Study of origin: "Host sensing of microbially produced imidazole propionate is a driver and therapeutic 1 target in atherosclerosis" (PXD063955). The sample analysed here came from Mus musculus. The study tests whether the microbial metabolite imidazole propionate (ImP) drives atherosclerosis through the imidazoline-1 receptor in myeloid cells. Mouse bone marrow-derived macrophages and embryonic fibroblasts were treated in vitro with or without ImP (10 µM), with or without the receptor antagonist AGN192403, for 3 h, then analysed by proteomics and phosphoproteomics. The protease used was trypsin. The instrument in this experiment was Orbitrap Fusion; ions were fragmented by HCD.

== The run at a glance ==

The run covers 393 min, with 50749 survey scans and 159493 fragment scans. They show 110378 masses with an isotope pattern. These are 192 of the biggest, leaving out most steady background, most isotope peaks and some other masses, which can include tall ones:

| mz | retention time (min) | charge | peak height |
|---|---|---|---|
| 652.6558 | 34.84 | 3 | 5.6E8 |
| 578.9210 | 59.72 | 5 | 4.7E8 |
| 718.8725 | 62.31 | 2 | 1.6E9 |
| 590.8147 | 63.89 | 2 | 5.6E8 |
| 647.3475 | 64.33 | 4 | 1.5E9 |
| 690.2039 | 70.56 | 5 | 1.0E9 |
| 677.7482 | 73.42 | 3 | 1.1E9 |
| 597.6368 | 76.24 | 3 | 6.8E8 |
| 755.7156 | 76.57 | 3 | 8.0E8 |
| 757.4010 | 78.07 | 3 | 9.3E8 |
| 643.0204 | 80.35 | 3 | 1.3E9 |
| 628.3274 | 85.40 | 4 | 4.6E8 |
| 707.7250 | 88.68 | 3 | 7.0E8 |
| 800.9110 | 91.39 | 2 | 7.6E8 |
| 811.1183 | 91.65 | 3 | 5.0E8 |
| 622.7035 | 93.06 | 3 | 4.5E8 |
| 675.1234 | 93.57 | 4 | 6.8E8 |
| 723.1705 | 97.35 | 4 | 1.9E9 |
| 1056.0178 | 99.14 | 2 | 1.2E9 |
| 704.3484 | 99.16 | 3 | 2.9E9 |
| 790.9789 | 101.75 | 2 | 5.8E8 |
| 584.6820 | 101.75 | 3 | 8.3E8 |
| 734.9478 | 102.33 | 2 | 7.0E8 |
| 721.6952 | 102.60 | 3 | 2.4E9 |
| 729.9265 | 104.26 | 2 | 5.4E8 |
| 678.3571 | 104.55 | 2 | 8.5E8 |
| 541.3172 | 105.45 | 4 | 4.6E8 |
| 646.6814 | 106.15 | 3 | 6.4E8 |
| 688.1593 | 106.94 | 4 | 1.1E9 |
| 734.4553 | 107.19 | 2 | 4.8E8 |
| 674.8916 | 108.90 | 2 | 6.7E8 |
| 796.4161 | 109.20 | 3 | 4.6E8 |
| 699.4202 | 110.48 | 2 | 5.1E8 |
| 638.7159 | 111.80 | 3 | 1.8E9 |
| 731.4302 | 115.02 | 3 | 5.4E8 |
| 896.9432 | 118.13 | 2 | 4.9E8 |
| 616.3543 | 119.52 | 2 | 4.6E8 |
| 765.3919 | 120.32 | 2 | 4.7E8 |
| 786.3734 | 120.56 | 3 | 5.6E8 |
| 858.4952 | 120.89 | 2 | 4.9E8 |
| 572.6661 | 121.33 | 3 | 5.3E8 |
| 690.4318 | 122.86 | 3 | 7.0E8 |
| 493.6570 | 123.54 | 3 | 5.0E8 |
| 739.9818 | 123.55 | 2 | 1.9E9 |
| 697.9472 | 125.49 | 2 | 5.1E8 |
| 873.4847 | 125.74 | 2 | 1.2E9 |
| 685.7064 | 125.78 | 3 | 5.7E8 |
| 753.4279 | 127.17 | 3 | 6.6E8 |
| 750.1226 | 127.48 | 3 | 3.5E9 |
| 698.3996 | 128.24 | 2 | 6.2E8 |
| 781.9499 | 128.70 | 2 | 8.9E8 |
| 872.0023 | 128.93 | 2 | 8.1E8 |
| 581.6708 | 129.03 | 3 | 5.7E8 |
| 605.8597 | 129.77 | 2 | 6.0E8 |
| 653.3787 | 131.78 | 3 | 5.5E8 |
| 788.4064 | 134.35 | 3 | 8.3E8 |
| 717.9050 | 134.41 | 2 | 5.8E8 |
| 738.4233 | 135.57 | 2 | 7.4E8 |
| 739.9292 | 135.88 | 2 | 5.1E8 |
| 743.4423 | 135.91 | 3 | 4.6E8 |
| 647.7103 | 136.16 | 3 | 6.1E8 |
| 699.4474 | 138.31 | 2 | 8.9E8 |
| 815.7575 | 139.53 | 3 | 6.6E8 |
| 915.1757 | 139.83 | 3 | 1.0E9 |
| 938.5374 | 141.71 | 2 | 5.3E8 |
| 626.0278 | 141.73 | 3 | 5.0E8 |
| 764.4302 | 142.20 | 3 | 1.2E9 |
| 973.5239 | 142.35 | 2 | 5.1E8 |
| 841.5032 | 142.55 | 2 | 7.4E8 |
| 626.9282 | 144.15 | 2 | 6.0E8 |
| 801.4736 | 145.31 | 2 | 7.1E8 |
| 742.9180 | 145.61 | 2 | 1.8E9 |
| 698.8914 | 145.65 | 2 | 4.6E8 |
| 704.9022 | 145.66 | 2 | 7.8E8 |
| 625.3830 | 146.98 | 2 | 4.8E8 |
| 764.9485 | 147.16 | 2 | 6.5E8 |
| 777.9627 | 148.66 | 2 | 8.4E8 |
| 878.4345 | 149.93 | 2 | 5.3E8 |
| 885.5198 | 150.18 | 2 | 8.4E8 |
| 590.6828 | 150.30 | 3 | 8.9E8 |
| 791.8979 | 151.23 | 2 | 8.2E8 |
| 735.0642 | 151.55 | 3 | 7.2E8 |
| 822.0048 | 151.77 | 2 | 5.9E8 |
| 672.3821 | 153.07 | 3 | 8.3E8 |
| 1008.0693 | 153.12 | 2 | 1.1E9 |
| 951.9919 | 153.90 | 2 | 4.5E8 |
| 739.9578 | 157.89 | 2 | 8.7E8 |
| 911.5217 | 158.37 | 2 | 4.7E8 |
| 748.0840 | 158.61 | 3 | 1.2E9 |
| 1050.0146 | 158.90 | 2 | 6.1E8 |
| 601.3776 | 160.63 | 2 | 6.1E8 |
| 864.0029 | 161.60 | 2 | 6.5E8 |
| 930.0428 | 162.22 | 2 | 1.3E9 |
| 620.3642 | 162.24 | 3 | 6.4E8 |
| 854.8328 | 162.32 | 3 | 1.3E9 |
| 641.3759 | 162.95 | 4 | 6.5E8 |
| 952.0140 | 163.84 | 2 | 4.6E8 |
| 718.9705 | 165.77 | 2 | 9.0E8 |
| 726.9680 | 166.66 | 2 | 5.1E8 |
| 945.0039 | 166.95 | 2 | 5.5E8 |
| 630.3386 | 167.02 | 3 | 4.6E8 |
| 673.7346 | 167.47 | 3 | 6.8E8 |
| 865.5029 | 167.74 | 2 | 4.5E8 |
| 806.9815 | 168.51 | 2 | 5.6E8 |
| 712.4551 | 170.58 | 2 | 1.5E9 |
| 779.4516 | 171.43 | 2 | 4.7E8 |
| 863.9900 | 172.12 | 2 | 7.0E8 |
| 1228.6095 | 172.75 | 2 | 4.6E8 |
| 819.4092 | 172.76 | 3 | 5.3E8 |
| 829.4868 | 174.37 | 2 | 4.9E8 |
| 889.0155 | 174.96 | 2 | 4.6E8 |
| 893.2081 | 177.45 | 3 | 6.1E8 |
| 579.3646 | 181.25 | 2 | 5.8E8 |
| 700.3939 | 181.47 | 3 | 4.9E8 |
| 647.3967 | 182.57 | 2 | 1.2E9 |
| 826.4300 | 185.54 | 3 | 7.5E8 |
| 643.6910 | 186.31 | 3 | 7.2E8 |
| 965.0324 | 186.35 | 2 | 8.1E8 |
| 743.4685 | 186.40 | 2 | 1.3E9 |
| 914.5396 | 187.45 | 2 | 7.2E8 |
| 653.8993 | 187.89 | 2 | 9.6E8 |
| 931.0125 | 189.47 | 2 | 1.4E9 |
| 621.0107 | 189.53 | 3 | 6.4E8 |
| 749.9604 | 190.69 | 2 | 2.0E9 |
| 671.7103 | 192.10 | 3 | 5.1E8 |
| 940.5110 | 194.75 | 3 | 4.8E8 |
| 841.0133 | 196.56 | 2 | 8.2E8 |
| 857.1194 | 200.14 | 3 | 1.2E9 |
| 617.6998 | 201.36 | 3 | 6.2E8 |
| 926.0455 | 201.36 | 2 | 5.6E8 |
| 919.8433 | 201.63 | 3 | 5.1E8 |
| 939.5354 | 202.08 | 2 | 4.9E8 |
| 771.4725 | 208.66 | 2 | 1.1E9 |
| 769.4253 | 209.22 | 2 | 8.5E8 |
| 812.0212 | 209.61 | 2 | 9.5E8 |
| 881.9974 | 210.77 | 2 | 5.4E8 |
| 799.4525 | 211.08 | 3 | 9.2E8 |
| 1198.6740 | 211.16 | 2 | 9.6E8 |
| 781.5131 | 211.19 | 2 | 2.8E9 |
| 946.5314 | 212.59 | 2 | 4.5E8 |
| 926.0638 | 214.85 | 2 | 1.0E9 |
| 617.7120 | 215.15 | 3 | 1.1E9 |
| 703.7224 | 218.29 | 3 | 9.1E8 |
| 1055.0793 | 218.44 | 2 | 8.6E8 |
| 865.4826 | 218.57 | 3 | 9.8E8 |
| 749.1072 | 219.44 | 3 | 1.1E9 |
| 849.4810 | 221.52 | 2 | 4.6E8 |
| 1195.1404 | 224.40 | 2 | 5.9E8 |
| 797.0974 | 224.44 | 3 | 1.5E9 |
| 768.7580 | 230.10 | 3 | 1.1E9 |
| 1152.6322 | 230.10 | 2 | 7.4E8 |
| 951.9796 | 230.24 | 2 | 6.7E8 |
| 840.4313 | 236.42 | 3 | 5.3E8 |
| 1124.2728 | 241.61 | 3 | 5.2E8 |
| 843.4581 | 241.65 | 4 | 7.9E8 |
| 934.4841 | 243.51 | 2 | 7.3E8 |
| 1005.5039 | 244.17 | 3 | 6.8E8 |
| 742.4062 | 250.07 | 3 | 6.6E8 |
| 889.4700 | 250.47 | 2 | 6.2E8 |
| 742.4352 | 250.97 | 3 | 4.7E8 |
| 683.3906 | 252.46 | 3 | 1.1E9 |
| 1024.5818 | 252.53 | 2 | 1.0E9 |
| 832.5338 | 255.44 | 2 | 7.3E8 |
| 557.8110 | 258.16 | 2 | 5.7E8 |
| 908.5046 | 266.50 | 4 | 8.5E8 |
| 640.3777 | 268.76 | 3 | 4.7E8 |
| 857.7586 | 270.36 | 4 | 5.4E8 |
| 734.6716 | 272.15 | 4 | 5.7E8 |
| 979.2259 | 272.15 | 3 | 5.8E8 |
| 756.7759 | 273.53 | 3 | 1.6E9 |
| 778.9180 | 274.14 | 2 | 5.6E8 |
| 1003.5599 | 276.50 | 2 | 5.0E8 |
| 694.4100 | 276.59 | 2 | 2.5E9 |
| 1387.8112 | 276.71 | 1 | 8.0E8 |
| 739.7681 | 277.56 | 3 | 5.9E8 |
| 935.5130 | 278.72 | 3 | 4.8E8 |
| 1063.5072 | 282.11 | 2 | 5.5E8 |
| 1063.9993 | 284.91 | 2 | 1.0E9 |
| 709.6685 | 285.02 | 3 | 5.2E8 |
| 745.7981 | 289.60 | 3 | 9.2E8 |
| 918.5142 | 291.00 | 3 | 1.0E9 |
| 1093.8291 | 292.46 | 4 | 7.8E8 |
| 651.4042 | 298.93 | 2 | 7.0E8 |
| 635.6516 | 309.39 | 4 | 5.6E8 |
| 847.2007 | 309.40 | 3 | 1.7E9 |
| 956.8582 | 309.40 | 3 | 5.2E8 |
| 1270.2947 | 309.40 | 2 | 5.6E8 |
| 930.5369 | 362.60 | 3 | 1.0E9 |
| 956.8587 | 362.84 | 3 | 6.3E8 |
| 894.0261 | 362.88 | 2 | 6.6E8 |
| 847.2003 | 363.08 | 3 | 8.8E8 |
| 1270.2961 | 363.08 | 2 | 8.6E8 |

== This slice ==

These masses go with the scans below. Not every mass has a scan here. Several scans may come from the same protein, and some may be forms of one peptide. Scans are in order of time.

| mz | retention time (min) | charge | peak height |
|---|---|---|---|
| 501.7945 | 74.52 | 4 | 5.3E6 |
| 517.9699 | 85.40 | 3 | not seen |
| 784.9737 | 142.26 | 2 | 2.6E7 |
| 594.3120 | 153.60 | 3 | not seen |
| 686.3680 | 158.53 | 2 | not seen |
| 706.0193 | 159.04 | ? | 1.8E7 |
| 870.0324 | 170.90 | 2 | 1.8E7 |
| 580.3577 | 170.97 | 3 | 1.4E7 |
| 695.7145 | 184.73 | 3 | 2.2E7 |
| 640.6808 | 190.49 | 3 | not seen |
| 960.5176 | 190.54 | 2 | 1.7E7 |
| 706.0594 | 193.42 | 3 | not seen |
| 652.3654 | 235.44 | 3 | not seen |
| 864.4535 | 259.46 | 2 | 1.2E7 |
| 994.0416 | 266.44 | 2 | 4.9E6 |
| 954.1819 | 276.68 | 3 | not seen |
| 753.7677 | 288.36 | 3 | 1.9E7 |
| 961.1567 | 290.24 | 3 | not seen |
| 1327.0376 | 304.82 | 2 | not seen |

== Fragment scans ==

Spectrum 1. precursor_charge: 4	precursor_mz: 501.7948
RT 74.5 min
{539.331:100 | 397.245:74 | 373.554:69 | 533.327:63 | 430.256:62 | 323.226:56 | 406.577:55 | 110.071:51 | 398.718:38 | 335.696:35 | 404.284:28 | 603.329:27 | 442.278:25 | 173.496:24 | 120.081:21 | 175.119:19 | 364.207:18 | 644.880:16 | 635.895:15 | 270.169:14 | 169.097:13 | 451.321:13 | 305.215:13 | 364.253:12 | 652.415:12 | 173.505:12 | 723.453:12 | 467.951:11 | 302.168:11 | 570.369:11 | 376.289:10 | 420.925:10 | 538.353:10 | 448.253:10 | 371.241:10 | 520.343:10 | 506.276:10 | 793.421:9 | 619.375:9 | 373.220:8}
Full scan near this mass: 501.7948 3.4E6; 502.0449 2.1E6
Explained peaks: no ion series assigned
Peptide: unidentified

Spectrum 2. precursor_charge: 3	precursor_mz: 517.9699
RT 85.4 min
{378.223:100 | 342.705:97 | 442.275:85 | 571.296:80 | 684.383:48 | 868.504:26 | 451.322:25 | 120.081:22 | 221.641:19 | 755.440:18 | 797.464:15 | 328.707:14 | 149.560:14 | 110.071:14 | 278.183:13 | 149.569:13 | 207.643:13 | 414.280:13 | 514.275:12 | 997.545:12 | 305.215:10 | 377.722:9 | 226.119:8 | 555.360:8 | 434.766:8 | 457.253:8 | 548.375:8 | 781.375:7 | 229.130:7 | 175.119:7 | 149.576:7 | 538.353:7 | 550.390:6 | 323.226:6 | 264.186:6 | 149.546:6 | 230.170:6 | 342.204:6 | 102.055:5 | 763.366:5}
Explained peaks: y_1 +R 175.119; y_4 +PQG 457.253; y_4(2+) 229.130; y_5 +G 514.275; y_6 +G 571.296; y_7 +L 684.383; y_8 +L 797.464; y_9 +A 868.504; y_10 +E 997.545; b_1 +[TMTpro]-H 442.275; b_1(2+) 221.641; b_2 +I 555.360; b_2(2+) 278.183; b_3(2+) +E 342.705; b_4 +A 755.440; b_4(2+) 378.223; b_5(2+) +L 434.766; a_1 414.280; internal PQ 226.119; immonium E 102.055; immonium H 110.071; whole tag 305.215
Peptide: [TMTpro]-HIEALLGGPQGR
Conf.: 0.99
Source protein: Cysteine--tRNA ligase, cytoplasmic (Cars1, Q9ER72)

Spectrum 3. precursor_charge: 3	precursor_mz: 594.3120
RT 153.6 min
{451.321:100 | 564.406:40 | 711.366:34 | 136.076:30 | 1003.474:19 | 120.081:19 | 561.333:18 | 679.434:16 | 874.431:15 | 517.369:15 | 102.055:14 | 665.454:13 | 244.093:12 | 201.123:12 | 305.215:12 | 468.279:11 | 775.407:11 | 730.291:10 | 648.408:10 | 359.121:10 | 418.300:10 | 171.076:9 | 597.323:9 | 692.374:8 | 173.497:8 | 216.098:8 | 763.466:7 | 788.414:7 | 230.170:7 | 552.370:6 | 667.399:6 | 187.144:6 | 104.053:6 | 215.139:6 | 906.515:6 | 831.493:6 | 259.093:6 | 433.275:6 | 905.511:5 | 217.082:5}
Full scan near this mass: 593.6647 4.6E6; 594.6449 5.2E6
Explained peaks: y_1 +K[TMTpro] 451.321; y_2 +L 564.406; y_3 +D 679.434; b_2 +NE 244.093; b_3 +D 359.121; b_6 +LEE 730.291; a_2 216.098; immonium E 102.055; whole tag 305.215
Peptide: NEDLEEIASTDLK[TMTpro]
Conf.: 0.99
Source protein: Immunoglobulin-binding protein 1 (Igbp1, Q61249)

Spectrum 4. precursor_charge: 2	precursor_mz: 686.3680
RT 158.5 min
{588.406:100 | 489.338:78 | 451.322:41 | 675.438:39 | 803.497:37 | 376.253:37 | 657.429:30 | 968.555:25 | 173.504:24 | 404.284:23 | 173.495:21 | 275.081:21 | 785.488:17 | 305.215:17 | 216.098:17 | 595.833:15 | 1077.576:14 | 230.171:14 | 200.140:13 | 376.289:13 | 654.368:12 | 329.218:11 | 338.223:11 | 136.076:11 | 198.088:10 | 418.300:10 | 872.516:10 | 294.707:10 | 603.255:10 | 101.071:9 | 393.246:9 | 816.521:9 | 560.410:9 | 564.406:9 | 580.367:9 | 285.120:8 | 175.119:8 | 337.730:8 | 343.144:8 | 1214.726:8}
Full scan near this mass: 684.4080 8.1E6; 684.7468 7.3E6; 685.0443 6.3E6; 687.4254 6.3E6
Explained peaks: b_1 +[TMTpro]-A 376.253; b_2 +L 489.338; b_3 +V 588.406; b_4 +S 675.438; b_5 +Q 803.497; b_7 +C[Carbamidomethyl]N 1077.576; b_4-H2O 657.429; b_5-H2O 785.488; a_3 560.410; internal SQ-H2O 198.088; internal SQ 216.098; internal C[Carbamidomethyl]N 275.081; immonium Q 101.071; immonium Y 136.076; whole tag 305.215
Peptide: [TMTpro]-ALVSQC[Carbamidomethyl]NLY
Conf.: 0.99
Source protein: Cysteine--tRNA ligase, cytoplasmic (Cars1, Q9ER72)

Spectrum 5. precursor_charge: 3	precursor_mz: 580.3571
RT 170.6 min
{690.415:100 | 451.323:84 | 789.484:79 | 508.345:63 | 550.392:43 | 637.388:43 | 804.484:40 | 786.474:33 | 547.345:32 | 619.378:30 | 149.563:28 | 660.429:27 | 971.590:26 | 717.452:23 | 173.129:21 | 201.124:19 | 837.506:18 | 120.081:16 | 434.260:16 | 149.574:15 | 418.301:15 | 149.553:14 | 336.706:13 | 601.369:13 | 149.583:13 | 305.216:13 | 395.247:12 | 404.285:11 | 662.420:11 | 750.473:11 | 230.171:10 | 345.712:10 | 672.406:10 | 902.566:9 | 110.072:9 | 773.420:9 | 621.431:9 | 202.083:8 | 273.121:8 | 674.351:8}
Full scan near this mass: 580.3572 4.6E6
Explained peaks: y_1 +K[TMTpro] 451.323; y_2 +V 550.392; y_3 +A 621.431; b_1 +[TMTpro]-E 434.260; b_2 +I 547.345; b_3 +I 660.429; b_4 +G 717.452; b_5 +S 804.484; b_5-H2O 786.474; internal SNA 273.121; whole tag 305.216
Peptide: [TMTpro]-EIIGSLSNAVK[TMTpro]
Conf.: 0.99
Source protein: F-BAR domain only protein 2 (Fcho2, Q3UQN2)
Likely co-fragmented peptide: [TMTpro]-LGGSAVISLEGK[TMTpro], 3+, precursor 580.36. Ions: y_2 508.345; b_4 619.378; y_3 637.388; b_5 690.415; y_4 750.473; b_6 789.484; y_5 837.506; b_7 902.566

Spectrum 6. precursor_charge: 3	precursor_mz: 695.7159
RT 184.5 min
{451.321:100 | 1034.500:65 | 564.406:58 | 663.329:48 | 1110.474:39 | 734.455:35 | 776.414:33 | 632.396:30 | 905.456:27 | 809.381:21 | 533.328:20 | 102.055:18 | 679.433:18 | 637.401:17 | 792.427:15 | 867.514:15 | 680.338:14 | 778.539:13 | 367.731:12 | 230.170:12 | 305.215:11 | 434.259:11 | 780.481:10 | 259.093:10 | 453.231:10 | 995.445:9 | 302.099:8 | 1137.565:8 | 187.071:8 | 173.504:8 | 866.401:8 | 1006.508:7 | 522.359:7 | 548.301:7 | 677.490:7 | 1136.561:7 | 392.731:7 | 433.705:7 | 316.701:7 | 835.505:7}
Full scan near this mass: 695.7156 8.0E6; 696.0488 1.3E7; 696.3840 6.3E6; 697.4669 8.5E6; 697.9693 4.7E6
Against scan 3, this peptide measures about 304.21 Da heavier. Shared peaks include that scan's y_1, y_2 and y_3. Moved by the same mass: scan 3's b_2 to 548.301, b_3 to 663.329, b_6 to 1034.500.
Explained peaks: y_1 +K[TMTpro] 451.321; y_2 +L 564.406; y_3 +D 679.433; y_4 +T 780.481; y_5 +S 867.514; y_5(2+) 434.259; b_2 +[TMTpro]-NE 548.301; b_3 +D 663.329; b_4 +L 776.414; b_5 +E 905.456; b_6 +E 1034.500; a_6 1006.508; internal EE 259.093; immonium E 102.055; whole tag 305.215
Peptide: [TMTpro]-NEDLEEIASTDLK[TMTpro]
Conf.: 0.90
Source protein: Immunoglobulin-binding protein 1 (Igbp1, Q61249)
Likely co-fragmented peptide: [TMTpro]-EVVC[Carbamidomethyl]TENLTPWK[TMTpro], 3+, precursor 695.38. Ions: b_2 533.328; b_3 632.396; y_2 637.401; y_3 734.455; b_4 792.427; y_4 835.505; b_7 1136.561

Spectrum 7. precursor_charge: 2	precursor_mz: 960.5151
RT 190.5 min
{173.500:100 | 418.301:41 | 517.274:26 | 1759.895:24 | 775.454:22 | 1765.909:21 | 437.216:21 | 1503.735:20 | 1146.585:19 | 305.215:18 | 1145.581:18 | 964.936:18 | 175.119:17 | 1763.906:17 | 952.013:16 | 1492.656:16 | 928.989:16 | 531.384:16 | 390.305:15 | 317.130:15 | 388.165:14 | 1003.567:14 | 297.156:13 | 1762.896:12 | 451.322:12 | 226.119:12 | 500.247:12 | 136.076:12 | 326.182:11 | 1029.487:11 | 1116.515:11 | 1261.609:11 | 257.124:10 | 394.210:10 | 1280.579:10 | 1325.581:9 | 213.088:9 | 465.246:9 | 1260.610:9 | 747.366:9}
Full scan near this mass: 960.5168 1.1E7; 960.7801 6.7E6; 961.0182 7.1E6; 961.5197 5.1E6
Explained peaks: y_1 +R 175.119; y_5 517.274; y_7 +TE 747.366; y_11 1145.581; y_12 +D 1260.610; b_1 +[TMTpro]-L 418.301; b_2 +L 531.384; b_4 +ED 775.454; b_6 +VE 1003.567; y_5-NH3 500.247; y_10-NH3 1029.487; a_1 390.305; prec-NH3(2+) 952.013; whole tag 305.215; y_11 M+1 1146.585; y_12 M+1 1261.609
Peptide: [TMTpro]-LLEDVEVATEPTGSR
Conf.: 0.99
Source protein: Immunoglobulin-binding protein 1 (Igbp1, Q61249)

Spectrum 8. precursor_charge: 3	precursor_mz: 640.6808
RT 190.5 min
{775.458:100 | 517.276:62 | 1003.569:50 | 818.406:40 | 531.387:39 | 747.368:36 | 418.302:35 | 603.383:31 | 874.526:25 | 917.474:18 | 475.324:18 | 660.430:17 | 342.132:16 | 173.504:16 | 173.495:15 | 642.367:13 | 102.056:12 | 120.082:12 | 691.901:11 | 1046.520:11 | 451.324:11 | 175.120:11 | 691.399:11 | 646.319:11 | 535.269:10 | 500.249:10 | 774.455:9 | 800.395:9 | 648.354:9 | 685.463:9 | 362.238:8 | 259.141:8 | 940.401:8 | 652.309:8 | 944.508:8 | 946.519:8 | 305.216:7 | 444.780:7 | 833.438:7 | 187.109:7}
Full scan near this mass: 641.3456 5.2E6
Same neutral mass as scan 7, at another charge and at about the same time. Recurring here: scan 7's b_1, b_2, b_4, b_6, y_1, y_5 and y_7.
Explained peaks: y_1 +R 175.120; y_5 517.276; y_5(2+) 259.141; y_6 +E 646.319; y_7 +T 747.368; y_8 +A 818.406; y_9 +V 917.474; y_10 +E 1046.520; b_1 +[TMTpro]-L 418.302; b_2 +L 531.387; b_3 +E 660.430; b_4 +D 775.458; b_5 +V 874.526; b_6 +E 1003.569; y_5-NH3 500.249; y_8-H2O 800.395; immonium E 102.056; whole tag 305.216
Peptide: [TMTpro]-LLEDVEVATEPTGSR
Conf.: 0.99
Source protein: Immunoglobulin-binding protein 1 (Igbp1, Q61249)

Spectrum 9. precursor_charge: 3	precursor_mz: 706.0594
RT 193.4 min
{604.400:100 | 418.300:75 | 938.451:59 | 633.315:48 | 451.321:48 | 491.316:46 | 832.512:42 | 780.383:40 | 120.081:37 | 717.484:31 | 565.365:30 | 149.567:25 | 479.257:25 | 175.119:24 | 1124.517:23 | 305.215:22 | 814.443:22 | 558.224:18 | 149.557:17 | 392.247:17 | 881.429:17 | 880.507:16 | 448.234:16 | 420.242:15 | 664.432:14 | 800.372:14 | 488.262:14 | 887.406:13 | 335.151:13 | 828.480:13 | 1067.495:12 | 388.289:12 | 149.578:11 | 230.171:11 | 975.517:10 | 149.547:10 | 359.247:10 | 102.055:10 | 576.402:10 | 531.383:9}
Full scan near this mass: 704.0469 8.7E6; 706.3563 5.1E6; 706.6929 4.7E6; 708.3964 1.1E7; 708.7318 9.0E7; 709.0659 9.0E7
Explained peaks: y_1 +K[TMTpro] 451.321; y_2 +N 565.365; y_3 +V 664.432; y_5 +SE 880.507; b_1 +[TMTpro]-I 418.300; b_5 828.480; b_6 +M[Oxidation] 975.517; internal PPSEM[Oxidation] 558.224; immonium E 102.055; immonium F 120.081; whole tag 305.215
Peptide: [TMTpro]-IPPSEM[Oxidation]FLSEVNK[TMTpro] via the M+1 peak
Conf.: 0.99
Source protein: Cysteine--tRNA ligase, cytoplasmic (Cars1, Q9ER72)

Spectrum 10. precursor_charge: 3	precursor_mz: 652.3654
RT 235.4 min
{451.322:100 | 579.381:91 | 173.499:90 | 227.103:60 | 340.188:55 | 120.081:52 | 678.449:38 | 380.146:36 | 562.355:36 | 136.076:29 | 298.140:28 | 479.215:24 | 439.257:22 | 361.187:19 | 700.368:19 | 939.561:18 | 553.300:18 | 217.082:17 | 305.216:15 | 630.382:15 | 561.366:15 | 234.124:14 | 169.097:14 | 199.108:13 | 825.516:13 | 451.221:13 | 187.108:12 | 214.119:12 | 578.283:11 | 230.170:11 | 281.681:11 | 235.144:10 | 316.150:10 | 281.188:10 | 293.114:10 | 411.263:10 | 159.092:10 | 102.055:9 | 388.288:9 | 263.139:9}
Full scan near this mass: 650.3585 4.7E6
Explained peaks: y_1 +K[TMTpro] 451.322; y_2 +Q 579.381; y_3 +V 678.449; y_4 +F 825.516; y_5 +N 939.561; b_2 +VS 187.108; b_3 +E 316.150; b_4 +Y 479.215; b_5 +V 578.283; y_2-H2O 561.366; y_2-NH3 562.355; y_2-NH3(2+) 281.681; b_2-H2O 169.097; b_3-H2O 298.140; a_4 451.221; internal PE-CO 199.108; internal VN 214.119; internal SE 217.082; internal PE 227.103; internal YV-CO 235.144; internal YV 263.139; internal EY 293.114; internal PEI 340.188; internal VNF 361.187; internal SEY 380.146; internal VPEI 439.257; internal PEIVN 553.300; internal PEIVNF 700.368; immonium E 102.055; immonium F 120.081; immonium Y 136.076; whole tag 305.216
Peptide: VSEYVPEIVNFVQK[TMTpro]
Conf.: 0.99
Source protein: Cysteine--tRNA ligase, cytoplasmic (Cars1, Q9ER72)

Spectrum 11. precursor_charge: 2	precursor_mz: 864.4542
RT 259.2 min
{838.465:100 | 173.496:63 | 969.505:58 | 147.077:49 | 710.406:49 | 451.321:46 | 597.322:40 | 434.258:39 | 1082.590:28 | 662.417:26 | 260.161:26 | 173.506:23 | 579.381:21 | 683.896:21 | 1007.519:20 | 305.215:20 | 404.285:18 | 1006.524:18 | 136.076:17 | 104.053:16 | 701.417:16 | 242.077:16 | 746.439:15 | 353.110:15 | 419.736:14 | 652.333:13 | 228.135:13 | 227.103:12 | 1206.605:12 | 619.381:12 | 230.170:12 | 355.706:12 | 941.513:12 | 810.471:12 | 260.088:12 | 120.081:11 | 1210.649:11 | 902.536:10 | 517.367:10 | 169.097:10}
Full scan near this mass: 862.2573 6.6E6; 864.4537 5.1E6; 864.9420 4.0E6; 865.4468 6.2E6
Explained peaks: y_1 +Q 147.077; y_2 +L 260.161; b_1 +[TMTpro]-E 434.258; b_2 +Y 597.322; b_3 +L 710.406; b_4 +Q 838.465; b_5 +M 969.505; b_6 +L 1082.590; b_7 +Q 1210.649; a_4 810.471; a_5 941.513; immonium M 104.053; immonium Y 136.076; whole tag 305.215
Peptide: [TMTpro]-EYLQMLQNGSLQ
Conf.: 0.99
Source protein: Cysteine--tRNA ligase, cytoplasmic (Cars1, Q9ER72)

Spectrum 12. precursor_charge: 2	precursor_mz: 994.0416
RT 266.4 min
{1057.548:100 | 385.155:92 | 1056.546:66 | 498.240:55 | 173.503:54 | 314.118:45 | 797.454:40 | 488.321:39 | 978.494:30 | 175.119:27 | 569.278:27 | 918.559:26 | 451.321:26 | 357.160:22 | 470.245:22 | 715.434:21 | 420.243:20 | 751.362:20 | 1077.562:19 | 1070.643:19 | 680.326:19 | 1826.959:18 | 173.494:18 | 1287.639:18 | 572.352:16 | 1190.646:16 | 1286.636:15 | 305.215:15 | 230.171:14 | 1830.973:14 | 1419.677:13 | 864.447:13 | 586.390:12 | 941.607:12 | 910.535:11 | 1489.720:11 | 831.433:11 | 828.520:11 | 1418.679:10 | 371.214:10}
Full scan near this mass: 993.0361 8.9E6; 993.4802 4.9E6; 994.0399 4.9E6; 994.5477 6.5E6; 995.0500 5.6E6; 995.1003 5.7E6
Explained peaks: y_1 +R 175.119; y_4 +VLT 488.321; y_7 +PPD 797.454; y_8 +L 910.535; b_1 +[TMTpro]-D 420.243; b_3 +ME 680.326; b_4 +A 751.362; b_5 +L 864.447; b_6 +N 978.494; b_7 +V 1077.562; b_8 +L 1190.646; whole tag 305.215
Peptide: [TMTpro]-DMEALNVLPPDVLTR
Conf.: 0.90
Source protein: Cysteine--tRNA ligase, cytoplasmic (Cars1, Q9ER72)

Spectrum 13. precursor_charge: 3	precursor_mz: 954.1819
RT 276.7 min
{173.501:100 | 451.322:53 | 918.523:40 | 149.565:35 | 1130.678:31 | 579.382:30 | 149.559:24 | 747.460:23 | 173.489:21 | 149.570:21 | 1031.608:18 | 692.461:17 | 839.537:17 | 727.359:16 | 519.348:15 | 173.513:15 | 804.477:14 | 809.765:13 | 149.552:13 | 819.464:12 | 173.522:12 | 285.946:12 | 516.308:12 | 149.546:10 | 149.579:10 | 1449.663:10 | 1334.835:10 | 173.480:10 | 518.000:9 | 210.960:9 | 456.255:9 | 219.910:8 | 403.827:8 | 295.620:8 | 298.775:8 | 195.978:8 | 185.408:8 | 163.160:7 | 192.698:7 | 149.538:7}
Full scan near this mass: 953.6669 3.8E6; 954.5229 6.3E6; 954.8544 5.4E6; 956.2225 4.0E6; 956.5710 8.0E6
Explained peaks: y_1 +K[TMTpro] 451.322; y_2 +Q 579.382; y_3 +L 692.461; y_4 +F 839.537; b_2 +[TMTpro]-TI 519.348; b_4 +ID 747.460; b_5 +G 804.477; b_6 +N 918.523; b_7 +L 1031.608; b_8 +V 1130.678
Peptide: [TMTpro]-TIIDGNLVSGEDAGNNFFLQK[TMTpro]
Conf.: 0.99
Source protein: NEDD8-activating enzyme E1 regulatory subunit (Nae1, Q8VBW6)

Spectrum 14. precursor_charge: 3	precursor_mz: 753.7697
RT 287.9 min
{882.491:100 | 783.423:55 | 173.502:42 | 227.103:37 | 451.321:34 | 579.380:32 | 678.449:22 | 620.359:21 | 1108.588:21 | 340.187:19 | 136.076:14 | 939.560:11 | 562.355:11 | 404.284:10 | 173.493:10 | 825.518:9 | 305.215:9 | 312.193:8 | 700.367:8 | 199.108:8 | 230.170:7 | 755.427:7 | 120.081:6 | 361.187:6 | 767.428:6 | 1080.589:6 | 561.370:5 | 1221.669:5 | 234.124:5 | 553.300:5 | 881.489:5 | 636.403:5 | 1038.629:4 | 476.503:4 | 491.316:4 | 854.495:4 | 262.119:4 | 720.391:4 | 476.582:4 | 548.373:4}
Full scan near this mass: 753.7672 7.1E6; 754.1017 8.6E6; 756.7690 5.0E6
Compared with scan 10, the neutral mass is about 304.21 Da heavier. Recurring here: scan 10's y_1, y_2, y_3, y_4 and y_5. Moved by the same mass: that scan's b_2 to 491.316, b_3 to 620.359, b_4 to 783.423, b_5 to 882.491.
Explained peaks: y_1 +K[TMTpro] 451.321; y_2 +Q 579.380; y_3 +V 678.449; y_4 +F 825.518; y_5 +N 939.560; y_6 +V 1038.629; b_1 +[TMTpro]-V 404.284; b_2 +S 491.316; b_3 +E 620.359; b_4 +Y 783.423; b_5 +V 882.491; b_7 +PE 1108.588; b_8 +I 1221.669; y_2-H2O 561.370; y_2-NH3 562.355; a_4 755.427; a_5 854.495; a_7 1080.589; internal PE-CO 199.108; internal PE 227.103; internal NF-CO 234.124; internal NF 262.119; internal PEI 340.187; internal VNF 361.187; internal PEIVN 553.300; internal PEIVNF 700.367; immonium F 120.081; immonium Y 136.076; whole tag 305.215
Peptide: [TMTpro]-VSEYVPEIVNFVQK[TMTpro]
Conf.: 0.99
Source protein: Cysteine--tRNA ligase, cytoplasmic (Cars1, Q9ER72)

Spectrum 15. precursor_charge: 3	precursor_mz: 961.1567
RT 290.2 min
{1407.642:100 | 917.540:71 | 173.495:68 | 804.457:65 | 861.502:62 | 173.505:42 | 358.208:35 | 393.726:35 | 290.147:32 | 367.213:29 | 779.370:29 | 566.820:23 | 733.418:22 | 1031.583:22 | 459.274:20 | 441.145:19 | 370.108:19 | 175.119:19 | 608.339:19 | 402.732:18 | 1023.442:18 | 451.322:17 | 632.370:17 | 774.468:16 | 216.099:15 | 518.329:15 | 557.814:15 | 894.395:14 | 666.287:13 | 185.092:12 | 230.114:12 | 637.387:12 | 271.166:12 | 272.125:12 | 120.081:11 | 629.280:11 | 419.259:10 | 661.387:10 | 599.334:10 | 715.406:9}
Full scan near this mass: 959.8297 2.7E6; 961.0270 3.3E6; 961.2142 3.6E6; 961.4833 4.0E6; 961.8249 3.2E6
Explained peaks: y_1 +R 175.119; y_2 +D 290.147; y_5 +FND 666.287; y_6 +I 779.370; y_7 +D 894.395; y_8 +E 1023.442; y_12 1407.642; b_1 +[TMTpro]-N 419.259; b_2 +V 518.329; b_3 +N 632.370; b_4 +T 733.418; b_5 +A 804.457; b_6 +L 917.540; b_7 +N 1031.583; b_4-H2O 715.406; internal PS 185.092; internal NT 216.099; internal TQ 230.114; internal PSS 272.125; internal PSSIED 629.280; immonium F 120.081
Peptide: [TMTpro]-NVNTALNTTQIPSSIEDIFNDDR
Conf.: 0.99
Source protein: NEDD8-activating enzyme E1 regulatory subunit (Nae1, Q8VBW6)

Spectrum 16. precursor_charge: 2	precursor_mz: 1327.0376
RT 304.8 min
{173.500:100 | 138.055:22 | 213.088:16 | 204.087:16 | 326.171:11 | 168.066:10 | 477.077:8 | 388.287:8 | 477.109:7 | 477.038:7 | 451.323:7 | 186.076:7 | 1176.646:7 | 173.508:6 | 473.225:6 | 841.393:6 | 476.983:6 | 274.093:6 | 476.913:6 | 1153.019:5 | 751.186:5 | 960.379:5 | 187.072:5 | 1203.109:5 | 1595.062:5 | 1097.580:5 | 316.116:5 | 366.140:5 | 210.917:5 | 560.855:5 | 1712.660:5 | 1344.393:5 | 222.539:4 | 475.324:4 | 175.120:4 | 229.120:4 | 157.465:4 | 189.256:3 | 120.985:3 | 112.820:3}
Explained peaks: no ion series assigned
Peptide: unassigned

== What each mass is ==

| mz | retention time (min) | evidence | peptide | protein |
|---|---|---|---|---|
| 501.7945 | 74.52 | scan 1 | unlabelled | - |
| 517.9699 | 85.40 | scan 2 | [TMTpro]-HIEALLGGPQGR | Cars1 |
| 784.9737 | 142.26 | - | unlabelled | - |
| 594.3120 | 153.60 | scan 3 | NEDLEEIASTDLK[TMTpro] | Igbp1 |
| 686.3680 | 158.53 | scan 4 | [TMTpro]-ALVSQC[Carbamidomethyl]NLY | Cars1 |
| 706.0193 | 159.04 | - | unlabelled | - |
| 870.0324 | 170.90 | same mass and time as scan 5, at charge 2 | [TMTpro]-EIIGSLSNAVK[TMTpro] | Fcho2 |
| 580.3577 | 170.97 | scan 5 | [TMTpro]-EIIGSLSNAVK[TMTpro] | Fcho2 |
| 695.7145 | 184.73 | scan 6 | [TMTpro]-NEDLEEIASTDLK[TMTpro] | Igbp1 |
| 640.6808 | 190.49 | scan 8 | [TMTpro]-LLEDVEVATEPTGSR | Igbp1 |
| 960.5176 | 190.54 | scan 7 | [TMTpro]-LLEDVEVATEPTGSR | Igbp1 |
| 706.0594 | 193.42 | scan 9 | [TMTpro]-IPPSEM[Oxidation]FLSEVNK[TMTpro] via the M+1 peak | Cars1 |
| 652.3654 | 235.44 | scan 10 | VSEYVPEIVNFVQK[TMTpro] | Cars1 |
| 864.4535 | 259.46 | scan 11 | [TMTpro]-EYLQMLQNGSLQ | Cars1 |
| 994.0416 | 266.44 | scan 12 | [TMTpro]-DMEALNVLPPDVLTR | Cars1 |
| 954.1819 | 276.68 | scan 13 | [TMTpro]-TIIDGNLVSGEDAGNNFFLQK[TMTpro] | Nae1 |
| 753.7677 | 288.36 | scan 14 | [TMTpro]-VSEYVPEIVNFVQK[TMTpro] | Cars1 |
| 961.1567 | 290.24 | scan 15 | [TMTpro]-NVNTALNTTQIPSSIEDIFNDDR | Nae1 |
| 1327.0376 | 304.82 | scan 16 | unlabelled | - |

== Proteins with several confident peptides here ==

- Scans 2, 4, 9, 10, 11, 12 and 14: 6 peptides of Cysteine--tRNA ligase, cytoplasmic (Cars1, Q9ER72). These scans cover residues 72-83, 309-337, 603-611, 768-780 and 820-831 of its 831 residues.
- Scans 3, 6, 7 and 8: 2 peptides of Immunoglobulin-binding protein 1 (Igbp1, Q61249). These scans cover residues 23-37 and 66-78 of its 340 residues.
- Scans 13 and 15: 2 peptides of NEDD8-activating enzyme E1 regulatory subunit (Nae1, Q8VBW6). These scans cover residues 58-78 and 271-293 of its 534 residues.